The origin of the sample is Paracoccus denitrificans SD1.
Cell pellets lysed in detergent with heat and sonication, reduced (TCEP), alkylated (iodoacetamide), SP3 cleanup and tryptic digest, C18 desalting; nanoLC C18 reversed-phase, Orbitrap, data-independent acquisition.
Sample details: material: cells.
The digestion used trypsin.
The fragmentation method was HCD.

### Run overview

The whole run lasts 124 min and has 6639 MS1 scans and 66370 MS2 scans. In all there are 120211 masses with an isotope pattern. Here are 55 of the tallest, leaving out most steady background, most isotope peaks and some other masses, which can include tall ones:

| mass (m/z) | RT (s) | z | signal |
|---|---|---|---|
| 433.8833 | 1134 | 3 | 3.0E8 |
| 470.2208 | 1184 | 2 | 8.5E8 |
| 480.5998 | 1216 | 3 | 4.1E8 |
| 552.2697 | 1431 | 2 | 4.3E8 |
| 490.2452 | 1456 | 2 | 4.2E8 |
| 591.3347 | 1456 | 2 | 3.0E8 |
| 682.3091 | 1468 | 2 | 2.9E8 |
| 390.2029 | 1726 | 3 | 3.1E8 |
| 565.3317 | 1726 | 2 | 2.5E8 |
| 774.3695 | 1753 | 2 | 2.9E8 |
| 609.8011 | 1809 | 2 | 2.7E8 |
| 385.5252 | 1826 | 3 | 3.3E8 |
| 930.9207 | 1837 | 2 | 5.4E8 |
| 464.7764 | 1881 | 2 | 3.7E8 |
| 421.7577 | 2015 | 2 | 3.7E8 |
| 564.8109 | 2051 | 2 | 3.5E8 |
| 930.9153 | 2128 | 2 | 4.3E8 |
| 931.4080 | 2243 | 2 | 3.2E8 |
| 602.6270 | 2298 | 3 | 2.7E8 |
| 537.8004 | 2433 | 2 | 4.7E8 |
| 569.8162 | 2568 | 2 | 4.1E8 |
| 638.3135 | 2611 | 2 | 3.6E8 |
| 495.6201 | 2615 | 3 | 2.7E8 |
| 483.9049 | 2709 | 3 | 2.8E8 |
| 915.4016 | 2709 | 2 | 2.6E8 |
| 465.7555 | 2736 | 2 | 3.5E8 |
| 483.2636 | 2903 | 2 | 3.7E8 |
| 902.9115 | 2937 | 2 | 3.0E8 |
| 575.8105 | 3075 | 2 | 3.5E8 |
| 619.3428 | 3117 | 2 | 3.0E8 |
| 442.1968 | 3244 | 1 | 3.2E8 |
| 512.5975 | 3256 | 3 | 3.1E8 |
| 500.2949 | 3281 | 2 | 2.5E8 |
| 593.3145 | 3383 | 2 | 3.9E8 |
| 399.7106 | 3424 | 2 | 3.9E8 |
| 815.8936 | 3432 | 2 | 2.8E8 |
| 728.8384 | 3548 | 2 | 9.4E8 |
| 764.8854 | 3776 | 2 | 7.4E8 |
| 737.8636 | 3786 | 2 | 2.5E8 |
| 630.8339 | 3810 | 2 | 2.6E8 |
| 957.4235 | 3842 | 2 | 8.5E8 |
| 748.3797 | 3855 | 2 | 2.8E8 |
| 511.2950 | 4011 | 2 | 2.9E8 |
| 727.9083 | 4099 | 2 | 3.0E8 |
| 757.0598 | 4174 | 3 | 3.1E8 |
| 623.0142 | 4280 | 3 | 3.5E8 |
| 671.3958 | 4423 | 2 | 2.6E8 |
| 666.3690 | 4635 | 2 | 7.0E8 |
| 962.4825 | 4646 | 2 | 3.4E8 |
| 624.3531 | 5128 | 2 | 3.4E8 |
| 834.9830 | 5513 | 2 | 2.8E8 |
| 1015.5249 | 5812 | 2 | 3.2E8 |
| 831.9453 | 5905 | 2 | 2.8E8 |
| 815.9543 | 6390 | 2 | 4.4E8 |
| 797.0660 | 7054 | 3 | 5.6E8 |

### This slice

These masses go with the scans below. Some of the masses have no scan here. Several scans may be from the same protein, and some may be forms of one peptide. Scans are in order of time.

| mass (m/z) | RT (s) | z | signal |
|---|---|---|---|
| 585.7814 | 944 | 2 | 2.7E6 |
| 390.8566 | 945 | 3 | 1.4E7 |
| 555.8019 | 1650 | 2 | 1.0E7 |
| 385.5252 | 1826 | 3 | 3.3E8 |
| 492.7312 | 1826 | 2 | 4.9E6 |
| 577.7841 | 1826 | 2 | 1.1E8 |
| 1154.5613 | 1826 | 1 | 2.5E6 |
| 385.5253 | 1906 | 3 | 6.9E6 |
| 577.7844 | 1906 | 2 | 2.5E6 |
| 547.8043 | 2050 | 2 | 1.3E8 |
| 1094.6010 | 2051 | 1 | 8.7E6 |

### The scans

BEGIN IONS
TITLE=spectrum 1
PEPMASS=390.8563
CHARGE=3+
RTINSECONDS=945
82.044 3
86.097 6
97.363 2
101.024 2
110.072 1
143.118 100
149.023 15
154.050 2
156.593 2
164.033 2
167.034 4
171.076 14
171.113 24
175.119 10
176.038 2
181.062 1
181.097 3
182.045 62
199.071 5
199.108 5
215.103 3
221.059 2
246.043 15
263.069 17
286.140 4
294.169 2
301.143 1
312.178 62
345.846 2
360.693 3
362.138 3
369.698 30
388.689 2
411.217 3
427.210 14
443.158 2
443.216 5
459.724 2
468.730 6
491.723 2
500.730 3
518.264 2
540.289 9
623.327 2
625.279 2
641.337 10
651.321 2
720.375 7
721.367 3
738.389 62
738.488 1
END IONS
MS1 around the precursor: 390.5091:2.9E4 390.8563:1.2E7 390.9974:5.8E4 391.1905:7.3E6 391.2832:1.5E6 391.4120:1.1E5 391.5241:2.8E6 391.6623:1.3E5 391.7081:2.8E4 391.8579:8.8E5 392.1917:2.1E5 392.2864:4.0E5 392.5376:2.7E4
Best candidate: AVDM[Oxidation]PTIDHR (prob. 99%)
Fragment annotation: 175.119 y1; 312.178 y2; 156.593 y2 2+; 540.289 y4; 641.337 y5; 738.389 y6; 369.698 y6 2+; 443.216 y7 2+; 500.730 y8 2+; 171.113 b2; 286.140 b3; 294.169 y2-H2O; 623.327 y5-H2O; 720.375 y6-H2O; 721.367 y6-NH3; 360.693 y6-H2O 2+; 411.217 y7-CH4SO 2+; 468.730 y8-CH4SO 2+; 491.723 y8-H2O 2+; 143.118 a2; 181.097 PT-H2O internal; 199.108 PT internal; 215.103 VD internal; 263.069 DM[Oxidation] internal; 362.138 VDM[Oxidation] internal; 86.097 immonium L/I; 110.072 immonium H

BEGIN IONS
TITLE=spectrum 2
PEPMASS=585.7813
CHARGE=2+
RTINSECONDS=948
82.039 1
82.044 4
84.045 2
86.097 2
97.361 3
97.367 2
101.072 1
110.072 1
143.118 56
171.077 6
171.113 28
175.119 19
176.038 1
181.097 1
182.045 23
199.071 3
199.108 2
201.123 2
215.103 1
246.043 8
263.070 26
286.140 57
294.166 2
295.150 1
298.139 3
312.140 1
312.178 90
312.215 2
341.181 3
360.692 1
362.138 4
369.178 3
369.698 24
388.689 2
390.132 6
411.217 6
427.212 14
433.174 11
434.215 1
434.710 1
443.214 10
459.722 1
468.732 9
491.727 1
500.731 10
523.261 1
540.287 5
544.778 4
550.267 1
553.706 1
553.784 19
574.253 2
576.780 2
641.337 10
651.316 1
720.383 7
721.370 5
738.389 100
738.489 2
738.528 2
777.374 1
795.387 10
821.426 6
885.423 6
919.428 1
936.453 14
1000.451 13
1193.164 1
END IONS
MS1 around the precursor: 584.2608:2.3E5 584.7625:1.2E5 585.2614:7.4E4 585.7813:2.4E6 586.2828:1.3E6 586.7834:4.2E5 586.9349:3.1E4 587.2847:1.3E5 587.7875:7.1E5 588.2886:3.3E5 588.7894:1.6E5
Same neutral mass as scan 1, in a different charge state and at about the same time. Shared peaks include scan 1's y1, y2, y4, y5, y6, y6 2+, y7 2+ and y8 2+.
Best candidate: AVDM[Oxidation]PTIDHR (prob. 99%)
Fragment annotation: 175.119 y1; 312.178 y2; 540.287 y4; 641.337 y5; 738.389 y6; 369.698 y6 2+; 885.423 y7; 443.214 y7 2+; 1000.451 y8; 500.731 y8 2+; 550.267 y9 2+; 171.113 b2; 286.140 b3; 433.174 b4; 294.166 y2-H2O; 295.150 y2-NH3; 523.261 y4-NH3; 720.383 y6-H2O; 360.692 y6-H2O 2+; 821.426 y7-CH4SO; 411.217 y7-CH4SO 2+; 434.215 y7-H2O 2+; 936.453 y8-CH4SO; 468.732 y8-CH4SO 2+; 491.727 y8-H2O 2+; 369.178 b4-CH4SO; 795.387 b8-CH4SO; 143.118 a2; 553.784 parent-CH4SO 2+; 576.780 parent-H2O 2+; 181.097 PT-H2O internal; 199.108 PT internal; 215.103 VD internal; 263.070 DM[Oxidation] internal; 362.138 VDM[Oxidation] internal; 86.097 immonium L/I; 110.072 immonium H

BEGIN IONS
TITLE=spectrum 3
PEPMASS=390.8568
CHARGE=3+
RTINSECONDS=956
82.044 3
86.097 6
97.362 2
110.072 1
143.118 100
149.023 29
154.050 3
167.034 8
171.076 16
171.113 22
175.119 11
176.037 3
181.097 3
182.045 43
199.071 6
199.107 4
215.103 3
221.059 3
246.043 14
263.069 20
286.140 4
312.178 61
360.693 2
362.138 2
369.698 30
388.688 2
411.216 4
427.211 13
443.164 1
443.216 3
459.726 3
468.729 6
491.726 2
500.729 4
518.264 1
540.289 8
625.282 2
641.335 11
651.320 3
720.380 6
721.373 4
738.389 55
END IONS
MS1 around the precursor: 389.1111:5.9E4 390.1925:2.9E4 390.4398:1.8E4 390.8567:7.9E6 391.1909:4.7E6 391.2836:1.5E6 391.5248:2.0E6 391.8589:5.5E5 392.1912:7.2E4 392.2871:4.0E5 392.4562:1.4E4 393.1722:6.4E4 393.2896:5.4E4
Same neutral mass as scan 2, at another charge and at about the same time. Shared peaks include scan 2's y1, y2, y4, y5, y6, y6 2+, y7 2+ and y8 2+.
Best candidate: AVDM[Oxidation]PTIDHR (prob. 99%)
Fragment annotation: 175.119 y1; 312.178 y2; 540.289 y4; 641.335 y5; 738.389 y6; 369.698 y6 2+; 443.216 y7 2+; 500.729 y8 2+; 171.113 b2; 286.140 b3; 720.380 y6-H2O; 360.693 y6-H2O 2+; 411.216 y7-CH4SO 2+; 468.729 y8-CH4SO 2+; 491.726 y8-H2O 2+; 143.118 a2; 181.097 PT-H2O internal; 199.107 PT internal; 215.103 VD internal; 263.069 DM[Oxidation] internal; 362.138 VDM[Oxidation] internal; 86.097 immonium L/I; 110.072 immonium H

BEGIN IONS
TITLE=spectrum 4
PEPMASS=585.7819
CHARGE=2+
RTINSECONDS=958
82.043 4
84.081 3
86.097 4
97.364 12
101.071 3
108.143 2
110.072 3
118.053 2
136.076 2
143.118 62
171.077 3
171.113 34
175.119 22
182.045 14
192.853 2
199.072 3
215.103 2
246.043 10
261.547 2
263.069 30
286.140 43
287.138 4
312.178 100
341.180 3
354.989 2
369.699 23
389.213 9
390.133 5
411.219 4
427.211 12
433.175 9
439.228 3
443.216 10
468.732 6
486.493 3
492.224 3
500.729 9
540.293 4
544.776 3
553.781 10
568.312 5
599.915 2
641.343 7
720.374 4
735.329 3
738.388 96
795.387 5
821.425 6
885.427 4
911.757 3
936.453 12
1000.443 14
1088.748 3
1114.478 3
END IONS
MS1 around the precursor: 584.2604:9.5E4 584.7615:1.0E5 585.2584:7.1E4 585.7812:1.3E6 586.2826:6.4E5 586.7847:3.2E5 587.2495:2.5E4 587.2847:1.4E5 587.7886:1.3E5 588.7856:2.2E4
The same neutral mass as scan 3, in a different charge state and at about the same time. Shared peaks include that scan's y1, y2, y4, y5, y6, y6 2+, y7 2+ and y8 2+.
Best candidate: AVDM[Oxidation]PTIDHR (prob. 99%)
Fragment annotation: 175.119 y1; 312.178 y2; 427.211 y3; 540.293 y4; 641.343 y5; 738.388 y6; 369.699 y6 2+; 885.427 y7; 443.216 y7 2+; 1000.443 y8; 500.729 y8 2+; 171.113 b2; 286.140 b3; 433.175 b4; 720.374 y6-H2O; 821.425 y7-CH4SO; 411.219 y7-CH4SO 2+; 936.453 y8-CH4SO; 468.732 y8-CH4SO 2+; 795.387 b8-CH4SO; 143.118 a2; 553.781 parent-CH4SO 2+; 215.103 VD internal; 263.069 DM[Oxidation] internal; 86.097 immonium L/I; 110.072 immonium H

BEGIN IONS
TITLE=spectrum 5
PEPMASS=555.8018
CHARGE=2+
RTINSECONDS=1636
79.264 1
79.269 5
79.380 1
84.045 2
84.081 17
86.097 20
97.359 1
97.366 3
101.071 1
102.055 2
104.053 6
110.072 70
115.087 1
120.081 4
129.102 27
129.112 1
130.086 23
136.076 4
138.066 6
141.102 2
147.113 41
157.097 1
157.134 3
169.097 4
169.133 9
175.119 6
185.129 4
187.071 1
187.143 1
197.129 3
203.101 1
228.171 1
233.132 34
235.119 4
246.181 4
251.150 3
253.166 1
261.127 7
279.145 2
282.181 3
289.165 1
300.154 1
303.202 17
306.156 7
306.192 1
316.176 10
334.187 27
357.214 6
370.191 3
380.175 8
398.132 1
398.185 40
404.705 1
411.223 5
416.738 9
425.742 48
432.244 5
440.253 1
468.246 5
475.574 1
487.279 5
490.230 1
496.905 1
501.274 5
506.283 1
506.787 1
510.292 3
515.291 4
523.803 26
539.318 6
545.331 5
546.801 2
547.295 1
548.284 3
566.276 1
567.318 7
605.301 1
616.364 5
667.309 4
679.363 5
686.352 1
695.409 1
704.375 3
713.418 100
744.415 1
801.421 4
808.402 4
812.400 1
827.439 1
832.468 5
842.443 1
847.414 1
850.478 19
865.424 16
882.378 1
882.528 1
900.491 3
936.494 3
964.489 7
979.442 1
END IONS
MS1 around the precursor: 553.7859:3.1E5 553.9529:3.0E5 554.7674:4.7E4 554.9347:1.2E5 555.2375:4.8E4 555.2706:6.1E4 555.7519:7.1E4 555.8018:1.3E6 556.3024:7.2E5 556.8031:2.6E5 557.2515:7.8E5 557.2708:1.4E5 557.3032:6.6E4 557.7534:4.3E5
Best candidate: M[Oxidation]LHPALEGVK (prob. 99%)
Fragment annotation: 147.113 y1; 246.181 y2; 303.202 y3; 432.244 y4; 545.331 y5; 616.364 y6; 713.418 y7; 357.214 y7 2+; 850.478 y8; 425.742 y8 2+; 261.127 b2; 398.185 b3; 566.276 b5; 679.363 b6; 808.402 b7; 404.705 b7 2+; 865.424 b8; 964.489 b9; 129.102 y1-H2O; 130.086 y1-NH3; 228.171 y2-H2O; 695.409 y7-H2O; 832.468 y8-H2O; 416.738 y8-H2O 2+; 197.129 b2-CH4SO; 334.187 b3-CH4SO; 380.175 b3-H2O; 801.421 b8-CH4SO; 847.414 b8-H2O; 900.491 b9-CH4SO; 233.132 a2; 370.191 a3; 936.494 a9; 523.803 parent-CH4SO 2+; 546.801 parent-H2O 2+; 547.295 parent-NH3 2+; 141.102 PA-CO internal; 157.097 GV internal; 157.134 AL-CO internal; 169.097 PA internal; 185.129 AL internal; 187.071 EG internal; 235.119 HP internal; 251.150 LH internal; 282.181 PAL internal; 300.154 LEG internal; 306.156 HPA internal; 411.223 PALE internal; 468.246 PALEG internal; 567.318 PALEGV internal; 84.045 immonium E-H2O; 84.081 immonium K-NH3; 86.097 immonium L/I; 102.055 immonium E; 104.053 immonium M; 110.072 immonium H

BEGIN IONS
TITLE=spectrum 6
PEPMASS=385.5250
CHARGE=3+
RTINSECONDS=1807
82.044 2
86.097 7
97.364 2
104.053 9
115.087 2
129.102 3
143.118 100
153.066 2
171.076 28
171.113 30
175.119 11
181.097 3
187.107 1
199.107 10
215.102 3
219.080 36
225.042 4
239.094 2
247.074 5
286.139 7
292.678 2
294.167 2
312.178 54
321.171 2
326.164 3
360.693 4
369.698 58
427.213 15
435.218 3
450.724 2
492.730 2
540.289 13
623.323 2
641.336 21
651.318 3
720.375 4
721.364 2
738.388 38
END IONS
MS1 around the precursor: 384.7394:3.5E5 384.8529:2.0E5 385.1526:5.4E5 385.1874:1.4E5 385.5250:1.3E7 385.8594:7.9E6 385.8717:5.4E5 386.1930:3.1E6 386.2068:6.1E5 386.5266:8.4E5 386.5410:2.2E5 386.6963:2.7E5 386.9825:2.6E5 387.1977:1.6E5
Against scan 1, this peptide measures about 15.99 Da lighter. Recurring here: that scan's b2, b3, y1, y2, y4, y5, y6 and y6 2+. Shifted by that mass, divided by the ion's charge: scan 1's y7 2+ to 435.218, y8 2+ to 492.730.
Best candidate: AVDMPTIDHR (prob. 99%)
Fragment annotation: 175.119 y1; 312.178 y2; 540.289 y4; 641.336 y5; 321.171 y5 2+; 738.388 y6; 369.698 y6 2+; 435.218 y7 2+; 492.730 y8 2+; 171.113 b2; 286.139 b3; 294.167 y2-H2O; 623.323 y5-H2O; 720.375 y6-H2O; 721.364 y6-NH3; 360.693 y6-H2O 2+; 143.118 a2; 181.097 PT-H2O internal; 187.107 VD-CO internal; 199.107 PT internal; 215.102 VD internal; 219.080 DM-CO internal; 247.074 DM internal; 86.097 immonium L/I; 104.053 immonium M

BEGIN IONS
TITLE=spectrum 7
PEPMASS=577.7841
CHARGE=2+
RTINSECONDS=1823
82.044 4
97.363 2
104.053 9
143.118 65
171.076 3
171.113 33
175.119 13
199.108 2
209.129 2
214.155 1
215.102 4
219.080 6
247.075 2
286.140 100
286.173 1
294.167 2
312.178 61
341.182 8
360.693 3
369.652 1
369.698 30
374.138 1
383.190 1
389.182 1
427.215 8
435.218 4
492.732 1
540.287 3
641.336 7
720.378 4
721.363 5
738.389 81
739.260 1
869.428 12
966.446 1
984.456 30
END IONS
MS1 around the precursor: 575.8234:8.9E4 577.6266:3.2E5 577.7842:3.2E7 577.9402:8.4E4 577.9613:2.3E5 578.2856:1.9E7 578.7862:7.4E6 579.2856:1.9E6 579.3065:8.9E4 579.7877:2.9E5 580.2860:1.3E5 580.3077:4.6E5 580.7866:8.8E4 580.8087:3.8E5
Same neutral mass as scan 6, at another charge and at about the same time. Shared peaks include that scan's y1, y2, y4, y5, y6, y6 2+, y7 2+ and y8 2+.
Best candidate: AVDMPTIDHR (prob. 99%)
Fragment annotation: 175.119 y1; 312.178 y2; 540.287 y4; 641.336 y5; 738.389 y6; 369.698 y6 2+; 869.428 y7; 435.218 y7 2+; 984.456 y8; 492.732 y8 2+; 171.113 b2; 286.140 b3; 294.167 y2-H2O; 720.378 y6-H2O; 721.363 y6-NH3; 360.693 y6-H2O 2+; 966.446 y8-H2O; 143.118 a2; 199.108 PT internal; 215.102 VD internal; 219.080 DM-CO internal; 247.075 DM internal; 104.053 immonium M

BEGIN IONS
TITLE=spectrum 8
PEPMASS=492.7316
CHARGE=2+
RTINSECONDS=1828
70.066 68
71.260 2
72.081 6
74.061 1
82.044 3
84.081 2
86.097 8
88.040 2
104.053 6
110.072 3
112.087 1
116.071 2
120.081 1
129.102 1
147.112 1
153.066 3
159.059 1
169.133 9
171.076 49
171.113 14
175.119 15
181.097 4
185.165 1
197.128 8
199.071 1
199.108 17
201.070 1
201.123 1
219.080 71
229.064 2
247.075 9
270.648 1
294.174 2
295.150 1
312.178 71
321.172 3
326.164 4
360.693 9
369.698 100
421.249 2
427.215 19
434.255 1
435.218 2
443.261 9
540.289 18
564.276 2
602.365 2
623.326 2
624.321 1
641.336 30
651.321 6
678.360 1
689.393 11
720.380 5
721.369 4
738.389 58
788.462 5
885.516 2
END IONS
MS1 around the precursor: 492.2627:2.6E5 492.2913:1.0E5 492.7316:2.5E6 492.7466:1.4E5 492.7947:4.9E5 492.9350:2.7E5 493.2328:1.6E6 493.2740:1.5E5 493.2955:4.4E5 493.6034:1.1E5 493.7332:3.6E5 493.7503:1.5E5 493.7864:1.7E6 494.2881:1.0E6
Against scan 6, this peptide measures about 170.10 Da lighter. The two peak together, so the shorter may have broken off the longer in the ion source. The peaks in common include scan 6's y1, y2, y4, y5, y5 2+, y6, y6 2+ and y7 2+.
Best candidate: DMPTIDHR (prob. 99%)
Fragment annotation: 175.119 y1; 312.178 y2; 540.289 y4; 270.648 y4 2+; 641.336 y5; 321.172 y5 2+; 738.389 y6; 369.698 y6 2+; 435.218 y7 2+; 247.075 b2; 295.150 y2-NH3; 623.326 y5-H2O; 720.380 y6-H2O; 721.369 y6-NH3; 360.693 y6-H2O 2+; 229.064 b2-H2O; 88.040 a1; 219.080 a2; 171.113 PT-CO internal; 181.097 PT-H2O internal; 199.108 PT internal; 427.215 PTID internal; 564.276 PTIDH internal; 70.066 immonium P; 74.061 immonium T; 86.097 immonium L/I; 104.053 immonium M; 110.072 immonium H; 112.087 immonium R-NH3

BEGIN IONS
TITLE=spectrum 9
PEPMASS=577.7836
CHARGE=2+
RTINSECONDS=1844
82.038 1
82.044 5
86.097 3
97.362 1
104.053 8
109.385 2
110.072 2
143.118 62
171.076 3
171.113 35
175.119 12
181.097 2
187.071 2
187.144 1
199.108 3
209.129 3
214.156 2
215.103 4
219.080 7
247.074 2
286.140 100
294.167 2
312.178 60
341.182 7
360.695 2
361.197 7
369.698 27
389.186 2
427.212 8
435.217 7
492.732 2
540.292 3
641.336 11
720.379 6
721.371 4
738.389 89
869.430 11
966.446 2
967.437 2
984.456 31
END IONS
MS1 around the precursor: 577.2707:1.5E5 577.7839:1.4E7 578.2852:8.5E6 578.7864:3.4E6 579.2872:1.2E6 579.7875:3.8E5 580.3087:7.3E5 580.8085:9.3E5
Same neutral mass as scan 6, at another charge. The peaks in common include that scan's y1, y2, y4, y5, y6, y6 2+, y7 2+ and y8 2+.
Best candidate: AVDMPTIDHR (prob. 99%)
Fragment annotation: 175.119 y1; 312.178 y2; 540.292 y4; 641.336 y5; 738.389 y6; 369.698 y6 2+; 869.430 y7; 435.217 y7 2+; 984.456 y8; 492.732 y8 2+; 171.113 b2; 286.140 b3; 294.167 y2-H2O; 720.379 y6-H2O; 360.695 y6-H2O 2+; 966.446 y8-H2O; 967.437 y8-NH3; 143.118 a2; 181.097 PT-H2O internal; 199.108 PT internal; 215.103 VD internal; 219.080 DM-CO internal; 247.074 DM internal; 86.097 immonium L/I; 104.053 immonium M; 110.072 immonium H

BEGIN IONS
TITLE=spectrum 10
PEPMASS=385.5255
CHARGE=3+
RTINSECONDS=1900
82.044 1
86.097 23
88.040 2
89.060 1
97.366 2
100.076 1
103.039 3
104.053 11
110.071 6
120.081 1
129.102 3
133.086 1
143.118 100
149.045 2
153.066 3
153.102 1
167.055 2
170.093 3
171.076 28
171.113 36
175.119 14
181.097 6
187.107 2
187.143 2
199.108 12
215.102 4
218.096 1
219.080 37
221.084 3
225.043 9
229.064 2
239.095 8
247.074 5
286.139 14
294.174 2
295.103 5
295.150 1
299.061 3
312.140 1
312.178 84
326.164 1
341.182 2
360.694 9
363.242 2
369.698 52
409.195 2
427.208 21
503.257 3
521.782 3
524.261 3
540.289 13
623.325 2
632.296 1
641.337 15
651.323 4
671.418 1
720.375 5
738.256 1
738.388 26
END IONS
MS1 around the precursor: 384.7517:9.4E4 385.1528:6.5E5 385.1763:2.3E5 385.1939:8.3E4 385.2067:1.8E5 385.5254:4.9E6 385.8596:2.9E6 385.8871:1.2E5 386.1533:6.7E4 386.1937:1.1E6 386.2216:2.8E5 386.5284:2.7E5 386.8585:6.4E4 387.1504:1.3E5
The same neutral mass as scan 7, in a different charge state. Shared peaks include scan 7's b2, b3, y1, y2, y4, y5, y6 and y6 2+.
Best candidate: AVDMPTIDHR (prob. 99%)
Fragment annotation: 175.119 y1; 312.178 y2; 427.208 y3; 540.289 y4; 641.337 y5; 738.388 y6; 369.698 y6 2+; 171.113 b2; 286.139 b3; 295.150 y2-NH3; 409.195 y3-H2O; 623.325 y5-H2O; 720.375 y6-H2O; 360.694 y6-H2O 2+; 153.102 b2-H2O; 143.118 a2; 181.097 PT-H2O internal; 187.107 VD-CO internal; 199.108 PT internal; 215.102 VD internal; 219.080 DM-CO internal; 247.074 DM internal; 86.097 immonium L/I; 88.040 immonium D; 104.053 immonium M; 110.071 immonium H

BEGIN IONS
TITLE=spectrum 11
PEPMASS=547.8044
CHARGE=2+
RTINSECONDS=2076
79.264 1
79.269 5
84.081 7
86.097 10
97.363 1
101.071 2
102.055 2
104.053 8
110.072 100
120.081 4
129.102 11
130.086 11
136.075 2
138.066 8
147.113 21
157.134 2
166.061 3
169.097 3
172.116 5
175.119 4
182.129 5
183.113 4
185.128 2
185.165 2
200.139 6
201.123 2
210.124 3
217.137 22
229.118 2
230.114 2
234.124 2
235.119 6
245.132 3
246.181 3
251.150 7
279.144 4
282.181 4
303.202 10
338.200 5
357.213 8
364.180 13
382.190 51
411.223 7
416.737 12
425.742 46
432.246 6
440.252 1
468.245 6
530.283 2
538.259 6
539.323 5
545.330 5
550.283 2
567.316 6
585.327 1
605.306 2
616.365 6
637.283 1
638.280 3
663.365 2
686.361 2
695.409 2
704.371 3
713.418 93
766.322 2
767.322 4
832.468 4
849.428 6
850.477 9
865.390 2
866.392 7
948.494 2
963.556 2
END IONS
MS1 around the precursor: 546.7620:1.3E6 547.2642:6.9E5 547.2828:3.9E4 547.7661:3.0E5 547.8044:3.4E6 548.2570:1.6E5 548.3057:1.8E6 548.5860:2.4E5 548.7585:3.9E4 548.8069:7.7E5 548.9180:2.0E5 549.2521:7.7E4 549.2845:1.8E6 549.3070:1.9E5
Against scan 5, the neutral mass is about 15.99 Da lighter. Shared peaks include scan 5's y3, y4, y5, y6, y7, y7 2+, y8 and y8 2+. Shifted by that mass: that scan's b2 to 245.132, b3 to 382.190, b5 to 550.283, b6 to 663.365, b8 to 849.428.
Best candidate: MLHPALEGVK (prob. 99%)
Fragment annotation: 147.113 y1; 246.181 y2; 303.202 y3; 432.246 y4; 545.330 y5; 616.365 y6; 713.418 y7; 357.213 y7 2+; 850.477 y8; 425.742 y8 2+; 963.556 y9; 245.132 b2; 382.190 b3; 550.283 b5; 663.365 b6; 849.428 b8; 948.494 b9; 129.102 y1-H2O; 130.086 y1-NH3; 695.409 y7-H2O; 832.468 y8-H2O; 416.737 y8-H2O 2+; 364.180 b3-H2O; 217.137 a2; 157.134 AL-CO internal; 169.097 PA internal; 185.128 AL internal; 235.119 HP internal; 251.150 LH internal; 282.181 PAL internal; 411.223 PALE internal; 468.245 PALEG internal; 567.316 PALEGV internal; 84.081 immonium K-NH3; 86.097 immonium L/I; 102.055 immonium E; 104.053 immonium M; 110.072 immonium H

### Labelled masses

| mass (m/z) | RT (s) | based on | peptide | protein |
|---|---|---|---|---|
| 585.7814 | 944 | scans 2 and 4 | AVDM[Oxidation]PTIDHR | bhcA |
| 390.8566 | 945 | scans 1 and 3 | AVDM[Oxidation]PTIDHR | bhcA |
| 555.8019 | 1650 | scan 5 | M[Oxidation]LHPALEGVK | bhcA |
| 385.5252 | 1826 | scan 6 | AVDMPTIDHR | bhcA |
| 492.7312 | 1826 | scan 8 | DMPTIDHR | bhcA |
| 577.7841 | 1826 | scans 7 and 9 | AVDMPTIDHR | bhcA |
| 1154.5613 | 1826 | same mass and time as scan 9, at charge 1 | AVDMPTIDHR | bhcA |
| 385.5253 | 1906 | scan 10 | AVDMPTIDHR | bhcA |
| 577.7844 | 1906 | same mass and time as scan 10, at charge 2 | AVDMPTIDHR | bhcA |
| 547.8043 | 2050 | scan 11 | MLHPALEGVK | bhcA |
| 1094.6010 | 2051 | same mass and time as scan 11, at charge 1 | MLHPALEGVK | bhcA |

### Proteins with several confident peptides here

- Scans 1, 2, 3, 4, 5, 6, 7, 8, 9, 10 and 11: 3 peptides of L-aspartate--glyoxylate aminotransferase (bhcA, A1B8Z3). These scans cover residues 22-31 and 38-47 of its 396 residues.